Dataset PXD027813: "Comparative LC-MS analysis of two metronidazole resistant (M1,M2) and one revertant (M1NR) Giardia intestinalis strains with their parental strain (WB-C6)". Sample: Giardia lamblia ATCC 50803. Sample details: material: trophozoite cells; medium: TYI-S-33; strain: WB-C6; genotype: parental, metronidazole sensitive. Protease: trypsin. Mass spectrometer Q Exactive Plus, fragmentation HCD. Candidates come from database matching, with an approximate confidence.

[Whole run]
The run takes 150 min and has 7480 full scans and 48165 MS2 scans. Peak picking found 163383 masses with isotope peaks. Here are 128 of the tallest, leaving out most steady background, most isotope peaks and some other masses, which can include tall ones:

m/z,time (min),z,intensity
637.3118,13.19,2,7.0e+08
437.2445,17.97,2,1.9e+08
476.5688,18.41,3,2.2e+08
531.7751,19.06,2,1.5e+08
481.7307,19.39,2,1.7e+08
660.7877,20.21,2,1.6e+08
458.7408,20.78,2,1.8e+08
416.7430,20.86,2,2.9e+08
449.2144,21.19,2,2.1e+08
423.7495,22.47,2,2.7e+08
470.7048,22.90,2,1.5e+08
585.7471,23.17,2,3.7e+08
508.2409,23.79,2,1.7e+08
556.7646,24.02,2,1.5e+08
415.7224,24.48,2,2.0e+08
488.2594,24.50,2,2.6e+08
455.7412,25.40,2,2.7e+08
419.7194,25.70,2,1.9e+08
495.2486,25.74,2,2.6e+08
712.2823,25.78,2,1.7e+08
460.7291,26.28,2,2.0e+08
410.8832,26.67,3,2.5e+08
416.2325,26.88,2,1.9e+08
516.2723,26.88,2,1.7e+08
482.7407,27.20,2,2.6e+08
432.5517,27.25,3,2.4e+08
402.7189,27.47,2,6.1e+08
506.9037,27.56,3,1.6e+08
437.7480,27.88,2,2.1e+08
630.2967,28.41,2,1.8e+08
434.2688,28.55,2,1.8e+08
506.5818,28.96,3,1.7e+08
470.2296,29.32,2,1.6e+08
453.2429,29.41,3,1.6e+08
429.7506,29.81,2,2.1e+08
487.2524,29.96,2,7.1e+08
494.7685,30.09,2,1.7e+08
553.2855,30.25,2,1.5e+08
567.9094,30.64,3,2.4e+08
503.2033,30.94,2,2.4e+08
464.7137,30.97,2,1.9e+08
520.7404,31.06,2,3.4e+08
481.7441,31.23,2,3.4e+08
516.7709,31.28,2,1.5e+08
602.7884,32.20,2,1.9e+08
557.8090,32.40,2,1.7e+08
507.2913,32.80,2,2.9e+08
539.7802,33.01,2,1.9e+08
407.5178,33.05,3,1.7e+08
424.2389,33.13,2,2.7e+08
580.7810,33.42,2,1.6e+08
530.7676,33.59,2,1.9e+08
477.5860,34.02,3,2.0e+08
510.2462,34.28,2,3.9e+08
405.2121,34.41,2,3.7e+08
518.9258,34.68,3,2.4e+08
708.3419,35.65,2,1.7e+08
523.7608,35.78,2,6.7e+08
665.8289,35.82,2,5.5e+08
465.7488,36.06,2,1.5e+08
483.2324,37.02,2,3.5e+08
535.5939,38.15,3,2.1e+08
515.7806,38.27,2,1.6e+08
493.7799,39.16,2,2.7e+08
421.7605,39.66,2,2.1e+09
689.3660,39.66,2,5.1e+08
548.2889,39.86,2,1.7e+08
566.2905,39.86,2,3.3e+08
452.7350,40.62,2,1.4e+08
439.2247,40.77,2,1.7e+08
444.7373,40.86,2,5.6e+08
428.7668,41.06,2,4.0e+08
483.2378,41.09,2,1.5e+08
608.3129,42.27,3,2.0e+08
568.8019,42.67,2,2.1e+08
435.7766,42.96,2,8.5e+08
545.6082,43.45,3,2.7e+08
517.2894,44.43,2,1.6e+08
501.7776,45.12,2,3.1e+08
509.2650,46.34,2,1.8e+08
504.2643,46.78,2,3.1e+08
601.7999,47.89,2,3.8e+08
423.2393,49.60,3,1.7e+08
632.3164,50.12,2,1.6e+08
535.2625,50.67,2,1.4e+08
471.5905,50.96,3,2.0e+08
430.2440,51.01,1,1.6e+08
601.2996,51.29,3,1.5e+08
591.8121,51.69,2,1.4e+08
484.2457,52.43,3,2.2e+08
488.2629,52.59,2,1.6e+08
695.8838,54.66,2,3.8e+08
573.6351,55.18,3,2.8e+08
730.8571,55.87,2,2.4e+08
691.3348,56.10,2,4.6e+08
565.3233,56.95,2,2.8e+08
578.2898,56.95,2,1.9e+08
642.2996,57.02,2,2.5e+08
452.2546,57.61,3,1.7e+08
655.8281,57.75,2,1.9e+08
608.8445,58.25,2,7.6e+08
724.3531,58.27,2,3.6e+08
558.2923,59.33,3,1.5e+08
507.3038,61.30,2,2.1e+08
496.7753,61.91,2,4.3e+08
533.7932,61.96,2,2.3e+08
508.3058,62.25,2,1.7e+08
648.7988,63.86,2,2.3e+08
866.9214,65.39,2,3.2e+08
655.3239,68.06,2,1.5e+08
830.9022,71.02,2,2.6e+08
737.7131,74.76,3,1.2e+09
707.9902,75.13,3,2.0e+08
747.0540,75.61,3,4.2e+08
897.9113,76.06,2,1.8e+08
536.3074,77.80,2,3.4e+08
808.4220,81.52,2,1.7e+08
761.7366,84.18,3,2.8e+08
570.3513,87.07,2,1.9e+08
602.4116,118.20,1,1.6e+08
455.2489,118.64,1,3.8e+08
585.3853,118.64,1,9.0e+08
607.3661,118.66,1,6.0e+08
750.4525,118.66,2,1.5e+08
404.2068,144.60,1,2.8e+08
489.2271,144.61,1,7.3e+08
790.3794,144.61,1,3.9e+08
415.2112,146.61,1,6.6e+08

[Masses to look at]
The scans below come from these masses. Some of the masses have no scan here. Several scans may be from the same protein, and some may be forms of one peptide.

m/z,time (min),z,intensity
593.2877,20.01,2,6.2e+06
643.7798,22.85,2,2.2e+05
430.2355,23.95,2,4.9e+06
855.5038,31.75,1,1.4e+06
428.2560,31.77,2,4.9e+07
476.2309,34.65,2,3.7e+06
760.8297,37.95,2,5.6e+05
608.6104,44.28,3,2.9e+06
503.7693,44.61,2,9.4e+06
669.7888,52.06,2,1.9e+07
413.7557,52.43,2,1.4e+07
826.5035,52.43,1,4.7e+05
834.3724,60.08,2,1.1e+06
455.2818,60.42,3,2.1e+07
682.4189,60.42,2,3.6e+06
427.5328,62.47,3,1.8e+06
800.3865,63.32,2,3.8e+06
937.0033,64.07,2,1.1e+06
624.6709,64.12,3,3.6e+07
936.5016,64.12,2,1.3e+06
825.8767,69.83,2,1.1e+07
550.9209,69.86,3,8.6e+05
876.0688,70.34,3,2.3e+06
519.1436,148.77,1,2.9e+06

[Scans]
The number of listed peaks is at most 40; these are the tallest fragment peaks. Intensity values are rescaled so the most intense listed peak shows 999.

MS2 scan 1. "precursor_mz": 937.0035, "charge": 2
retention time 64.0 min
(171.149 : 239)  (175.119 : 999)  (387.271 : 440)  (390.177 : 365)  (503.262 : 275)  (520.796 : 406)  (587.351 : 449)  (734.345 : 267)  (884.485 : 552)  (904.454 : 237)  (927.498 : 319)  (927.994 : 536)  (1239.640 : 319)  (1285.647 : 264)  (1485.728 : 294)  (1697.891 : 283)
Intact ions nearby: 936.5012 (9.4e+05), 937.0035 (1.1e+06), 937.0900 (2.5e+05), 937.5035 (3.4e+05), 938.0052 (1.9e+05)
Peak assignments:
m/z 175.119: y1 +R
m/z 387.271: y3 +VL
m/z 587.351: y5 +AE
m/z 884.485: y8 +PAE
m/z 520.796: y9^2+ +R
m/z 390.177: b3 +FNQ
m/z 503.262: b4 +L
m/z 1285.647: b11
m/z 1485.728: b13 +AE
m/z 1697.891: b15 +VL
m/z 1239.640: y11-17
m/z 927.498: p-18^2+
m/z 927.994: p-17^2+
Call: FNQLLSERPAEAEVLR via the M+1 peak
Certainty: 0.90
Could also be: none found

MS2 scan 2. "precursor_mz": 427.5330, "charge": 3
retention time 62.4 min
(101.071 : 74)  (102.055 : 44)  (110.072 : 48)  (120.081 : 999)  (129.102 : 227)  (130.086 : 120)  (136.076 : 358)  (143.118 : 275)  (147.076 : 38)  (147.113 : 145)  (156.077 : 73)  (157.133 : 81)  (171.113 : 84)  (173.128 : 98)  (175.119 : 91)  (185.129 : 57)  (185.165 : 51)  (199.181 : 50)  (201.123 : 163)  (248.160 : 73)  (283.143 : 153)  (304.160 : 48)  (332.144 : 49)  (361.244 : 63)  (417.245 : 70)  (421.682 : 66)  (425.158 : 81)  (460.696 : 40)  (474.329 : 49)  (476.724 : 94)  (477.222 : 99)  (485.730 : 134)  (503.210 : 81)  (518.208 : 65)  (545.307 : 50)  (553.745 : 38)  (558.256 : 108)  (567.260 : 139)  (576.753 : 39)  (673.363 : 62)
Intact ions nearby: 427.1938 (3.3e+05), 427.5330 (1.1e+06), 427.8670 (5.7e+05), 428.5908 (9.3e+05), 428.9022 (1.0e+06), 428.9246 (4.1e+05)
Peak assignments:
m/z 147.113: y1 +K
m/z 485.730: y9^2+
m/z 567.260: y10^2+ +Y
m/z 129.102: y1-18
m/z 130.086: y1-17
m/z 476.724: y9-18^2+
m/z 477.222: y9-17^2+
m/z 558.256: y10-18^2+
m/z 283.143: a2
m/z 157.133: int(LA-28)
m/z 173.128: int(SL-28)
m/z 185.129: int(LA)
m/z 201.123: int(SL)
m/z 120.081: imm. F
m/z 136.076: imm. Y
Call: FYSLADNVSVK plus a calcium ion in place of two protons (+37.947 Da), site not determined
Certainty: 0.40
Could also be: none found

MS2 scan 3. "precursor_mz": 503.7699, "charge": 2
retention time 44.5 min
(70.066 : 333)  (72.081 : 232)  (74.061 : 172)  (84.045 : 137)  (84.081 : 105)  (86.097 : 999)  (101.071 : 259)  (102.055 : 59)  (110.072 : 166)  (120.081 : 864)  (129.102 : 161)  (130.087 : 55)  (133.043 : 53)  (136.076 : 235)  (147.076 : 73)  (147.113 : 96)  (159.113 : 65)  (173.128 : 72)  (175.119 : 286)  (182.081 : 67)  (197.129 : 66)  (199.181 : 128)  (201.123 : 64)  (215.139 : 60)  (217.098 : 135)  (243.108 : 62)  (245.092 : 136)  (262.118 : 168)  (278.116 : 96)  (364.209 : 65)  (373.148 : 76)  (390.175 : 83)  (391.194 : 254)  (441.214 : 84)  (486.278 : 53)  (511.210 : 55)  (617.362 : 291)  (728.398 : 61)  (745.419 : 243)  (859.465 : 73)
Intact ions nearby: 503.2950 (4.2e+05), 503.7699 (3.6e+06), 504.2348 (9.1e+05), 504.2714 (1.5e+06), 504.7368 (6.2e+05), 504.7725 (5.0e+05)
Peak assignments:
m/z 175.119: y1 +R
m/z 391.194: y3 +SE
m/z 617.362: y5 +LL
m/z 745.419: y6 +Q
m/z 859.465: y7 +N
m/z 262.118: b2 +FN
m/z 390.175: b3 +Q
m/z 728.398: y6-17
m/z 364.209: y6-18^2+
m/z 245.092: b2-17
m/z 373.148: b3-17
m/z 173.128: int(LS-28)
m/z 201.123: int(LS)
m/z 243.108: int(NQ)
m/z 84.045: imm. E-18
m/z 86.097: imm. L/I
m/z 101.071: imm. Q
m/z 102.055: imm. E
m/z 120.081: imm. F
Call: FNQLLSER
Certainty: 0.99
Could also be: none found

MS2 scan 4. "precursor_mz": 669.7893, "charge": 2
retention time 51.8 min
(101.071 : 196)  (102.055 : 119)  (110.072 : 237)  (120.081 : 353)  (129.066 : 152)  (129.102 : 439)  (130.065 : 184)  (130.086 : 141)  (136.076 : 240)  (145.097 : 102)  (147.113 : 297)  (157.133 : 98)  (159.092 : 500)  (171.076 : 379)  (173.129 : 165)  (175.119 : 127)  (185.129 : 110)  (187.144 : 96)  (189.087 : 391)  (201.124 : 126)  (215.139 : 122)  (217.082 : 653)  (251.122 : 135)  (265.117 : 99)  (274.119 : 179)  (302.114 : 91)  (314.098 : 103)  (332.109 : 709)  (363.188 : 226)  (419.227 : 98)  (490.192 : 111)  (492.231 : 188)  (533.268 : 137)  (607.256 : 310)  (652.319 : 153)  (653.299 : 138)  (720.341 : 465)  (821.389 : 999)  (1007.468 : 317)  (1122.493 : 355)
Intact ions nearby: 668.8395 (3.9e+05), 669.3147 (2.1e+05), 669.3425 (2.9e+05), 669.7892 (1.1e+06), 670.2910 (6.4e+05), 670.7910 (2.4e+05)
Peak assignments:
m/z 147.113: y1 +K
m/z 363.188: y3 +SE
m/z 492.231: y4 +E
m/z 607.256: y5 +D
m/z 720.341: y6 +L
m/z 821.389: y7 +T
m/z 1007.468: y8 +W
m/z 1122.493: y9 +D
m/z 217.082: b2 +TD
m/z 332.109: b3 +D
m/z 129.102: y1-18
m/z 130.086: y1-17
m/z 314.098: b3-18
m/z 189.087: a2
m/z 187.144: int(TL-28)
m/z 215.139: int(TL)
m/z 274.119: int(DW-28)
m/z 302.114: int(DW)
m/z 102.055: imm. E
m/z 159.092: imm. W
Call: TDDWTLDESEK
Certainty: 0.99
Could also be: none found

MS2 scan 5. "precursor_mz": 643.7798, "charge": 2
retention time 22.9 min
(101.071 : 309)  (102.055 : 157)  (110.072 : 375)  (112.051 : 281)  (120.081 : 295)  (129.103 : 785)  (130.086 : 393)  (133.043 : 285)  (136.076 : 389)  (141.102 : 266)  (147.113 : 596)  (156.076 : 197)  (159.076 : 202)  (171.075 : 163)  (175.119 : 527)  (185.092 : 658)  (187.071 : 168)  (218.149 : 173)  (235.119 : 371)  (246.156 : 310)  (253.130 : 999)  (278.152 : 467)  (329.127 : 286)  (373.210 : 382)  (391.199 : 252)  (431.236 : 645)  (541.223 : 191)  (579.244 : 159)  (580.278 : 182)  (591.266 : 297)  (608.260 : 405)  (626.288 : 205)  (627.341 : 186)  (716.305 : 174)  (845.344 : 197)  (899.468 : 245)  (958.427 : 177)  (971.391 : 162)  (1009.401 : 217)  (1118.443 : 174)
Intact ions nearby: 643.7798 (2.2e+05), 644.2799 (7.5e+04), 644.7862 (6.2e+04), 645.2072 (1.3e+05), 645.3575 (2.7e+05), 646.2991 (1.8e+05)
Peak assignments:
m/z 147.113: y1 +K
m/z 278.152: y2 +M
m/z 579.244: y5 +GED
m/z 716.305: y6 +H
m/z 845.344: y7 +E
m/z 958.427: y8 +I
m/z 608.260: y10^2+ +PC(cam)
m/z 329.127: b3 +APC(cam)
m/z 1009.401: b9
m/z 129.103: y1-18
m/z 130.086: y1-17
m/z 141.102: a2
m/z 102.055: imm. E
m/z 110.072: imm. H
m/z 133.043: imm. C(cam)
Call: APC(cam)IEHGEDMK
Certainty: 0.99
Could also be: none found

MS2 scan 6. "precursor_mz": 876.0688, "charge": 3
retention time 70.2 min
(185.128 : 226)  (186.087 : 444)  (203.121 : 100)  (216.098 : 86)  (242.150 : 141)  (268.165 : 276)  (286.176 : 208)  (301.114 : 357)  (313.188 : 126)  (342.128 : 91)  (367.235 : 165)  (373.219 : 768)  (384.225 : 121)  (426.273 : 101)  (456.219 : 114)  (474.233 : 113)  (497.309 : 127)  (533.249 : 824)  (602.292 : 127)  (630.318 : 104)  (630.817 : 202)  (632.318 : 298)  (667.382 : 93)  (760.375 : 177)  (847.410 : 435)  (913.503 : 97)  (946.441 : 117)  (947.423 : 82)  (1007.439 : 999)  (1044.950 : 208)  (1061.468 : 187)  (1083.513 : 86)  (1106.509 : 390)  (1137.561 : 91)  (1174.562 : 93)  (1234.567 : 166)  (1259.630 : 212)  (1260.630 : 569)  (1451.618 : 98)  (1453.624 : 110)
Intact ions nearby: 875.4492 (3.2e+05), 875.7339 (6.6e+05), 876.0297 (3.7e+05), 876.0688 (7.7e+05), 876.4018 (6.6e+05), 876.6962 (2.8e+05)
Peak assignments:
m/z 373.219: y3 +PTR
m/z 533.249: y4 +C(cam)
m/z 632.318: y5 +V
m/z 760.375: y6 +Q
m/z 847.410: y7 +S
m/z 1007.439: y8 +C(cam)
m/z 1106.509: y9 +V
m/z 1234.567: y10 +Q
m/z 1451.618: y12 +GC(cam)
m/z 185.128: b2 +LA
m/z 426.273: b4 +IQ
m/z 497.309: b5 +A
m/z 913.503: b9
m/z 667.382: b7-18
m/z 216.098: int(SQ)
m/z 242.150: int(IQ)
m/z 313.188: int(AIQ)
m/z 384.225: int(AIQA)
Call: LAIQASTLDC(cam)TGC(cam)QVC(cam)SQVC(cam)PTR via the M+1 peak
Certainty: 0.99
Could also be: none found

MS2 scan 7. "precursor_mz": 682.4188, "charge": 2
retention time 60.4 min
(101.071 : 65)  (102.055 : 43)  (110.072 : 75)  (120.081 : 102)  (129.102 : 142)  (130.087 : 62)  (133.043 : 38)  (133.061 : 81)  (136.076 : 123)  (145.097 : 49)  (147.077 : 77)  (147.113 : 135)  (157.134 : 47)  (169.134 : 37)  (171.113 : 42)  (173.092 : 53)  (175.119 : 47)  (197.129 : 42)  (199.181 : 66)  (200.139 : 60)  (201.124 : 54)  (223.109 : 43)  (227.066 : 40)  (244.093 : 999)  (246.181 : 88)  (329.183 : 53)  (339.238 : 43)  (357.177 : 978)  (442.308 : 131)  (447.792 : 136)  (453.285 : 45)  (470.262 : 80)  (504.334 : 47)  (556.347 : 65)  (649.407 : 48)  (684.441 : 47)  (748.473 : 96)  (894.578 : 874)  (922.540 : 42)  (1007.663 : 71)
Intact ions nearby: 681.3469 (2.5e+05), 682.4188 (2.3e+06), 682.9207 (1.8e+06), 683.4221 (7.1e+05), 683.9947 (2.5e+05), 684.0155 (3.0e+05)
Peak assignments:
m/z 147.113: y1 +K
m/z 246.181: y2 +V
m/z 556.347: y5 +NPV
m/z 684.441: y6 +K
m/z 894.578: y8 +PI
m/z 447.792: y8^2+
m/z 1007.663: y9 +I
m/z 504.334: y9^2+
m/z 244.093: b2 +DQ
m/z 357.177: b3 +L
m/z 470.262: b4 +I
m/z 922.540: b8
m/z 129.102: y1-18
m/z 130.087: y1-17
m/z 227.066: b2-17
m/z 329.183: a3
m/z 169.134: int(PV-28)
m/z 197.129: int(PV)
m/z 339.238: int(PIK)
m/z 453.285: int(PIKN)
m/z 649.407: int(PIKNPV)
m/z 101.071: imm. Q
Call: DQLIPIKNPVVK
Certainty: 0.99
Could also be: none found

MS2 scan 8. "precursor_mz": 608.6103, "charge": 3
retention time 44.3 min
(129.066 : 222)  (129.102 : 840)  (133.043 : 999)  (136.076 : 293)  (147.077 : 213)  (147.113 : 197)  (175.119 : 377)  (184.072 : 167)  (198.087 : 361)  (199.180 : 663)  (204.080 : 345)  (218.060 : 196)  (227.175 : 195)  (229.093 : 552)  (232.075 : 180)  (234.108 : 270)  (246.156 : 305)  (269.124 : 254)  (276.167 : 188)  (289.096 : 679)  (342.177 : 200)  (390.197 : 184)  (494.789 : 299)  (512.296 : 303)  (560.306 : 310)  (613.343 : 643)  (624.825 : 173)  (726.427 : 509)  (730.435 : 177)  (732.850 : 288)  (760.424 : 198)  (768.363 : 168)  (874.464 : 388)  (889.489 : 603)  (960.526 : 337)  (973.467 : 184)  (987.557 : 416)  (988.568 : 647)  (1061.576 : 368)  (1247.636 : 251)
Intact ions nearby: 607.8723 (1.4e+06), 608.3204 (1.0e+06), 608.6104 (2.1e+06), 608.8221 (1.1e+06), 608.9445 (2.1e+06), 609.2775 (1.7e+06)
Peak assignments:
m/z 175.119: y1 +R
m/z 276.167: y2 +T
m/z 512.296: y4 +HV
m/z 613.343: y5 +T
m/z 726.427: y6 +I
m/z 889.489: y7 +Y
m/z 960.526: y8 +A
m/z 1061.576: y9 +T
m/z 1247.636: y11 +GE
m/z 732.850: y13^2+ +GC(cam)
m/z 768.363: y14^2+ +A
m/z 129.066: b2 +GA
m/z 289.096: b3 +C(cam)
m/z 133.043: imm. C(cam)
m/z 136.076: imm. Y
Call: GAC(cam)AGC(cam)GETAYITHVTR
Certainty: 0.99
Could also be: none found

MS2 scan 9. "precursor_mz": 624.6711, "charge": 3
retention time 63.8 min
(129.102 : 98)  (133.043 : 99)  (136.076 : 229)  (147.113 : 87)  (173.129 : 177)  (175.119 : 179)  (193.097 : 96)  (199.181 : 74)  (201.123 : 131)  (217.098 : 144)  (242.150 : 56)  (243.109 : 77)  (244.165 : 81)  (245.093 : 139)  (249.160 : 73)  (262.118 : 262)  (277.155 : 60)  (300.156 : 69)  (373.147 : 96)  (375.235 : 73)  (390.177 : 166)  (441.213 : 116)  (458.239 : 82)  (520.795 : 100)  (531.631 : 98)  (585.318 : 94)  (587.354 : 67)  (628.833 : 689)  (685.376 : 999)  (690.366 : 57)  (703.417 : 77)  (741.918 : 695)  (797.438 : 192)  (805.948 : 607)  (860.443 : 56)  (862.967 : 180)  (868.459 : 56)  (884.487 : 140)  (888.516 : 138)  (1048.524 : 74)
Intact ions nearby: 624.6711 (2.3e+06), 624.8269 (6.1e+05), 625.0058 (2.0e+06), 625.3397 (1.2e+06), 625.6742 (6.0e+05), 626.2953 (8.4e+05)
Against scan 3, this peptide measures about 865.47 Da heavier. Shared peaks include scan 3's b2, b3 and y1.
Peak assignments:
m/z 175.119: y1 +R
m/z 587.354: y5
m/z 884.487: y8 +PAE
m/z 520.795: y9^2+ +R
m/z 585.318: y10^2+ +E
m/z 628.833: y11^2+ +S
m/z 685.376: y12^2+ +L
m/z 741.918: y13^2+ +L
m/z 805.948: y14^2+ +Q
m/z 862.967: y15^2+ +N
m/z 262.118: b2 +FN
m/z 390.177: b3 +Q
m/z 797.438: y14-17^2+
m/z 245.093: b2-17
m/z 373.147: b3-17
m/z 173.129: int(LS-28)
m/z 201.123: int(LS)
m/z 242.150: int(QL)
m/z 243.109: int(NQ)
m/z 300.156: int(AEV)
Call: FNQLLSERPAEAEVLR
Certainty: 0.99
Could also be: none found

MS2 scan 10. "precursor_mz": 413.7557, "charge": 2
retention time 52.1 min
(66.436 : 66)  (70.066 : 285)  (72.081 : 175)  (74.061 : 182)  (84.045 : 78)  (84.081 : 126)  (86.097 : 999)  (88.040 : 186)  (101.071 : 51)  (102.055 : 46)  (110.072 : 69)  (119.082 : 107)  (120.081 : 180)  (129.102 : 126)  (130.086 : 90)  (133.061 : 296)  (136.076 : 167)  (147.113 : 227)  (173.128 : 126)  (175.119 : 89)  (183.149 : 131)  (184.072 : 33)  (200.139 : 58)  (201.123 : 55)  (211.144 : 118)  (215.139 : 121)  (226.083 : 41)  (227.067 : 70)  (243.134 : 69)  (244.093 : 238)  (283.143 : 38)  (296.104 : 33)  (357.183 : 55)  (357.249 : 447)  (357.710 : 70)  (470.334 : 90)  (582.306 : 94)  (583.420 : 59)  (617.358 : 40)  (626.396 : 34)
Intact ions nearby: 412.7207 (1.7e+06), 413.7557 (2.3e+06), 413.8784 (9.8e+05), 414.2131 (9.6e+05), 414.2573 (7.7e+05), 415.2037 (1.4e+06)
Relative to scan 7, the neutral mass is about 537.33 Da lighter. Recurring here: scan 7's b2 and y1. Shifted by that mass: scan 7's y8 to 357.249 (y3 here), y9 to 470.334 (y4 here).
Peak assignments:
m/z 147.113: y1 +K
m/z 357.249: y3 +PI
m/z 470.334: y4 +I
m/z 583.420: y5 +L
m/z 244.093: b2 +DQ
m/z 129.102: y1-18
m/z 130.086: y1-17
m/z 226.083: b2-18
m/z 227.067: b2-17
m/z 88.040: a1
m/z 183.149: int(IP-28)
m/z 211.144: int(IP)
m/z 70.066: imm. P
m/z 84.045: imm. Q-17
m/z 84.081: imm. K-17
m/z 86.097: imm. L/I
m/z 101.071: imm. Q
Call: DQLIPIK
Certainty: 0.99
Could also be: none found

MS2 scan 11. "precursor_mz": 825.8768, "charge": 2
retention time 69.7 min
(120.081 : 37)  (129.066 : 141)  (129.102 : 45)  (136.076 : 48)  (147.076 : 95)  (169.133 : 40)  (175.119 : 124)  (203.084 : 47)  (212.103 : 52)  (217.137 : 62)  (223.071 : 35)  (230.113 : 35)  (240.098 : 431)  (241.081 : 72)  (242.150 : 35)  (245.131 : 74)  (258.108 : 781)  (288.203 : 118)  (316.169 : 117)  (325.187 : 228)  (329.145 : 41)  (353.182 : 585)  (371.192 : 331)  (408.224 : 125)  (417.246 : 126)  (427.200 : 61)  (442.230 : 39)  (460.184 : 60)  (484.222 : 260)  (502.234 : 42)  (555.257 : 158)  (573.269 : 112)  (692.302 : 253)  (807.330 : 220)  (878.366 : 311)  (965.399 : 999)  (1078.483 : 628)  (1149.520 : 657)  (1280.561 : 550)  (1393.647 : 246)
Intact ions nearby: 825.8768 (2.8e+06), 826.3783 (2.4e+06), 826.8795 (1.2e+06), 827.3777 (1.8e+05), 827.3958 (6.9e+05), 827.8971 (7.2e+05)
Peak assignments:
m/z 175.119: y1 +R
m/z 288.203: y2 +L
m/z 417.246: y3 +E
m/z 692.302: y5 +C(cam)D
m/z 807.330: y6 +D
m/z 878.366: y7 +A
m/z 965.399: y8 +S
m/z 1078.483: y9 +L
m/z 1149.520: y10 +A
m/z 1280.561: y11 +M
m/z 1393.647: y12 +I
m/z 258.108: b2 +EQ
m/z 371.192: b3 +I
m/z 502.234: b4 +M
m/z 573.269: b5 +A
m/z 240.098: b2-18
m/z 241.081: b2-17
m/z 353.182: b3-18
m/z 484.222: b4-18
m/z 555.257: b5-18
m/z 230.113: a2
m/z 203.084: int(MA)
m/z 217.137: int(IM-28)
m/z 242.150: int(QI)
m/z 245.131: int(IM)
m/z 316.169: int(IMA)
Call: EQIMALSADC(cam)DELR
Certainty: 0.99
Could also be: none found

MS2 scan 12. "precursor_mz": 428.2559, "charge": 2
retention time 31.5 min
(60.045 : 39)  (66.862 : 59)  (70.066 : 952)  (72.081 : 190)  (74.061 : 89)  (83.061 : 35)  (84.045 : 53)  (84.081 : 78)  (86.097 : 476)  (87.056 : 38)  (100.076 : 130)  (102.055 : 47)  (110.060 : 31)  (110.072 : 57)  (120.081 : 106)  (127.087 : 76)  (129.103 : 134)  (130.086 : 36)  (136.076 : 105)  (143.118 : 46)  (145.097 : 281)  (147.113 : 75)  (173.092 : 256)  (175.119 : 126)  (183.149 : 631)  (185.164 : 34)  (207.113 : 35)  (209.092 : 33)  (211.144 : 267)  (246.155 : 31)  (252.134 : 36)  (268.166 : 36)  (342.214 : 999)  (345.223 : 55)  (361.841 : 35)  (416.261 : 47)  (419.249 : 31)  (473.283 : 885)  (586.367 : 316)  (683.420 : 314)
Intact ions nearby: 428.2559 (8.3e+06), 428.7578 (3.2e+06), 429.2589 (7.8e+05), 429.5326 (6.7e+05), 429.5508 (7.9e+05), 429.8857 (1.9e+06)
Peak assignments:
m/z 175.119: y1 +R
m/z 246.155: y2 +A
m/z 345.223: y3 +V
m/z 416.261: y4 +A
m/z 473.283: y5 +G
m/z 586.367: y6 +L
m/z 683.420: y7 +P
m/z 342.214: y7^2+
m/z 173.092: b2 +AT
m/z 252.134: b3-18
m/z 145.097: a2
m/z 419.249: p-18^2+
m/z 183.149: int(PL-28)
m/z 211.144: int(PL)
m/z 268.166: int(PLG)
m/z 70.066: imm. P
m/z 72.081: imm. V
m/z 74.061: imm. T
m/z 86.097: imm. L/I
Call: ATPLGAVAR
Certainty: 0.99
Could also be: none found

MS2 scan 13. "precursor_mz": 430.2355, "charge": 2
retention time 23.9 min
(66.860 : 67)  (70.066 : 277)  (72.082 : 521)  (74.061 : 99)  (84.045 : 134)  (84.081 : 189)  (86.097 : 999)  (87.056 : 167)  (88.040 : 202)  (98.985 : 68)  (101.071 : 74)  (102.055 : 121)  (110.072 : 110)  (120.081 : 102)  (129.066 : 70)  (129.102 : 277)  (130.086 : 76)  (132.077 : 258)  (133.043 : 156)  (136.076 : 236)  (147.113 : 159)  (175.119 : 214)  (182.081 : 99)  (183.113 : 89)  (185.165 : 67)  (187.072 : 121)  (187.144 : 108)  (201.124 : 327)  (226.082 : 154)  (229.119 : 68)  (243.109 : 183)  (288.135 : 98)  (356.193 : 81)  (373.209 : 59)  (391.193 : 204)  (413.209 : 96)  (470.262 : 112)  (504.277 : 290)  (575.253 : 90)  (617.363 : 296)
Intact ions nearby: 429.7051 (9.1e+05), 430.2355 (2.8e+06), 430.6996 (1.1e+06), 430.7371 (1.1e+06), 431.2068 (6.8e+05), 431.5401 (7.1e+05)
Relative to scan 3, this peptide measures about 147.07 Da lighter. The peaks in common include that scan's y1, y3 and y5. Shifted by that mass: scan 3's b3 to 243.109 (b2 here).
Peak assignments:
m/z 175.119: y1 +R
m/z 391.193: y3 +SE
m/z 504.277: y4 +L
m/z 617.363: y5 +L
m/z 243.109: b2 +NQ
m/z 356.193: b3 +L
m/z 226.082: b2-17
m/z 87.056: a1
m/z 84.045: imm. E-18
m/z 86.097: imm. L/I
m/z 101.071: imm. Q
m/z 102.055: imm. E
Call: NQLLSER
Certainty: 0.65
Could also be: NQLISER [0.35]

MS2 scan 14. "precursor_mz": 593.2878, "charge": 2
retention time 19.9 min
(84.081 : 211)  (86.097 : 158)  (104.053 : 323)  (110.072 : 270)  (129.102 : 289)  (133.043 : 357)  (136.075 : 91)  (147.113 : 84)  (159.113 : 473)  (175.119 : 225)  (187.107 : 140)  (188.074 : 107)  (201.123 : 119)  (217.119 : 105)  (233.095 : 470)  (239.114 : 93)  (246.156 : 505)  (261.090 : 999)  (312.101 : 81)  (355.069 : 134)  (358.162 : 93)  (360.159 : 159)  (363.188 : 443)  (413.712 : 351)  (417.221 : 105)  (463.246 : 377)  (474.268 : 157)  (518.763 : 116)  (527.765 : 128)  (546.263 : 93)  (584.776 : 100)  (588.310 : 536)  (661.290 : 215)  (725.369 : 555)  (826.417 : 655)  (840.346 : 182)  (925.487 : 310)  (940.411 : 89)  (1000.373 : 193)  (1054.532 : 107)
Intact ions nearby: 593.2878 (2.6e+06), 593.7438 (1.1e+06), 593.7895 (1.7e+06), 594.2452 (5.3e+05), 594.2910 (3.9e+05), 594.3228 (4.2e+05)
Peak assignments:
m/z 175.119: y1 +R
m/z 246.156: y2 +A
m/z 474.268: y4 +VE
m/z 588.310: y5 +N
m/z 725.369: y6 +H
m/z 363.188: y6^2+
m/z 826.417: y7 +T
m/z 413.712: y7^2+
m/z 925.487: y8 +V
m/z 463.246: y8^2+
m/z 1054.532: y9 +E
m/z 527.765: y9^2+
m/z 261.090: b2 +ME
m/z 360.159: b3 +V
m/z 940.411: b8
m/z 518.763: y9-18^2+
m/z 233.095: a2
m/z 584.776: p-17^2+
m/z 201.123: int(VT)
m/z 239.114: int(TH)
m/z 104.053: imm. M
m/z 110.072: imm. H
Call: MEVTHNVEAR
Certainty: 0.99
Could also be: none found

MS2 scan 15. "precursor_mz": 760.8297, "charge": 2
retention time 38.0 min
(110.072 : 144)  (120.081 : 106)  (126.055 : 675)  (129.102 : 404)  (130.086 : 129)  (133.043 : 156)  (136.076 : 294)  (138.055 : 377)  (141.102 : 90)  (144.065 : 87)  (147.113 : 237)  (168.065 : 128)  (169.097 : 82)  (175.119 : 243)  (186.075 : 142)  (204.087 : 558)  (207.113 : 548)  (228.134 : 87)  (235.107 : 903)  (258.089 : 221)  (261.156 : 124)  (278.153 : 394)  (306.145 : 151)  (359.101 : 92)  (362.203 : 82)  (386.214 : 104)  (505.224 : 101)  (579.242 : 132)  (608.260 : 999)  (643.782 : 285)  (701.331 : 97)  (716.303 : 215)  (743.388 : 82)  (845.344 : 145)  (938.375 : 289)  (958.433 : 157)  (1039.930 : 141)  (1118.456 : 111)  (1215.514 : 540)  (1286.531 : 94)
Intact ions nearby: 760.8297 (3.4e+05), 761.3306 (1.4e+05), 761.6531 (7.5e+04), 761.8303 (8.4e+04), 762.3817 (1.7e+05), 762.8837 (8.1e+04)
Relative to scan 5, the neutral mass is about 234.10 Da heavier. Shared peaks include scan 5's y1, y2, y5, y6, y7, y8 and y10^2+.
Peak assignments:
m/z 147.113: y1 +K
m/z 278.153: y2 +M
m/z 579.242: y5 +GED
m/z 716.303: y6 +H
m/z 845.344: y7 +E
m/z 958.433: y8 +I
m/z 1118.456: y9 +C(cam)
m/z 1215.514: y10 +P
m/z 608.260: y10^2+
m/z 643.782: y11^2+ +A
m/z 235.107: b2 +AY
m/z 306.145: b3 +A
m/z 129.102: y1-18
m/z 130.086: y1-17
m/z 207.113: a2
m/z 141.102: int(AP-28)
m/z 169.097: int(AP)
m/z 258.089: int(PC(cam))
m/z 110.072: imm. H
m/z 133.043: imm. C(cam)
m/z 136.076: imm. Y
Call: AYAPC(cam)IEHGEDMK
Certainty: 0.99
Could also be: none found

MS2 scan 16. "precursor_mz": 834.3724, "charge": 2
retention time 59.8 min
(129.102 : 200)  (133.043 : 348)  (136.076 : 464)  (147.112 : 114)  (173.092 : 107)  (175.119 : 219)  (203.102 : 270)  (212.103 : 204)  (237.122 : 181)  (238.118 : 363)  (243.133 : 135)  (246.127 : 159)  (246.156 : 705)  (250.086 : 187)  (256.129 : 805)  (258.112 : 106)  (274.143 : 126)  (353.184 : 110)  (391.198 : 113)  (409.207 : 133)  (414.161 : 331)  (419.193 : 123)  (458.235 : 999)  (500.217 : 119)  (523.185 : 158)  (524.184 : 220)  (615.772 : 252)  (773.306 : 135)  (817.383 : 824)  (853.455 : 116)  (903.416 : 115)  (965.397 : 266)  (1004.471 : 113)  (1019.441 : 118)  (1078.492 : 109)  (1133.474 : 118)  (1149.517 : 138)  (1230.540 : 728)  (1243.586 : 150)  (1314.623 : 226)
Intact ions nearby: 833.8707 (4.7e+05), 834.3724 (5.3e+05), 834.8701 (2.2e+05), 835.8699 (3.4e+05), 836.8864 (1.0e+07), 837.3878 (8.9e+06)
Peak assignments:
m/z 175.119: y1 +R
m/z 246.156: y2 +A
m/z 458.235: y4 +PD
m/z 817.383: y7 +PFD
m/z 1019.441: y9 +SD
m/z 1230.540: y11 +PN
m/z 615.772: y11^2+
m/z 173.092: b2 +AT
m/z 274.143: b3 +T
m/z 256.129: b3-18
m/z 419.193: b4-18
m/z 203.102: int(TT)
m/z 212.103: int(PN)
m/z 414.161: int(PNSD)
m/z 136.076: imm. Y
Call: ATTYPNSDPFDPDAR via the M+1 peak
Certainty: 0.90
Could also be: none found

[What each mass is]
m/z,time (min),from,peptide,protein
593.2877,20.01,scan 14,MEVTHNVEAR,Pyruvate-flavodoxin oxidoreductase (A8B852)
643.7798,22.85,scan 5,APC(cam)IEHGEDMK,Pyruvate-flavodoxin oxidoreductase (A8B852)
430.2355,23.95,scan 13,NQLLSER (I or L uncertain),Pyruvate-flavodoxin oxidoreductase (A8B852)
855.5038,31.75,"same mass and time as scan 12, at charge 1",ATPLGAVAR,Pyruvate-flavodoxin oxidoreductase (A8B852)
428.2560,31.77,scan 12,ATPLGAVAR,Pyruvate-flavodoxin oxidoreductase (A8B852)
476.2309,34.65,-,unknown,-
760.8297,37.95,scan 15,AYAPC(cam)IEHGEDMK,Pyruvate-flavodoxin oxidoreductase (A8B852)
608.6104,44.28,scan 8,GAC(cam)AGC(cam)GETAYITHVTR,Pyruvate-flavodoxin oxidoreductase (A8B852)
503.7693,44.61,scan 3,FNQLLSER,Pyruvate-flavodoxin oxidoreductase (A8B852)
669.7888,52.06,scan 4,TDDWTLDESEK,Pyruvate-flavodoxin oxidoreductase (A8B852)
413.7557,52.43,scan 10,DQLIPIK,Pyruvate-flavodoxin oxidoreductase (A8B852)
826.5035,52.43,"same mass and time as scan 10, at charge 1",DQLIPIK,Pyruvate-flavodoxin oxidoreductase (A8B852)
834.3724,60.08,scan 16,ATTYPNSDPFDPDAR via the M+1 peak,-
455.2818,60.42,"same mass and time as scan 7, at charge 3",DQLIPIKNPVVK,Pyruvate-flavodoxin oxidoreductase (A8B852)
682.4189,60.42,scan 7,DQLIPIKNPVVK,Pyruvate-flavodoxin oxidoreductase (A8B852)
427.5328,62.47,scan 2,FYSLADNVSVK with a calcium ion in place of two protons (+37.947 Da) (unlocalised) (only a guess),"Pyruvate-flavodoxin oxidoreductase (A8B852), if the peptide is right"
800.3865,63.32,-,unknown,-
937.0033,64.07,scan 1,FNQLLSERPAEAEVLR via the M+1 peak,Pyruvate-flavodoxin oxidoreductase (A8B852)
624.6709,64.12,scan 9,FNQLLSERPAEAEVLR,Pyruvate-flavodoxin oxidoreductase (A8B852)
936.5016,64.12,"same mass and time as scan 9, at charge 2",FNQLLSERPAEAEVLR,Pyruvate-flavodoxin oxidoreductase (A8B852)
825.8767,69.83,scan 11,EQIMALSADC(cam)DELR,Pyruvate-flavodoxin oxidoreductase (A8B852)
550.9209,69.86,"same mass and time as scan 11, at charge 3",EQIMALSADC(cam)DELR,Pyruvate-flavodoxin oxidoreductase (A8B852)
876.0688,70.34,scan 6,LAIQASTLDC(cam)TGC(cam)QVC(cam)SQVC(cam)PTR via the M+1 peak,Pyruvate-flavodoxin oxidoreductase (A8B852)
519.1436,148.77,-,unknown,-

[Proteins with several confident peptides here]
- Scans 1, 3, 4, 5, 6, 7, 8, 9, 10, 11, 12, 13, 14 and 15: 13 peptides of Pyruvate-flavodoxin oxidoreductase (GL50803_0017063, A8B852). These scans cover residues 740-751, 758-780, 787-796, 812-822, 835-851, 958-971, 1038-1046, 1101-1113 and 1160-1175 of its 1199 residues. Scan 2 may belong here too.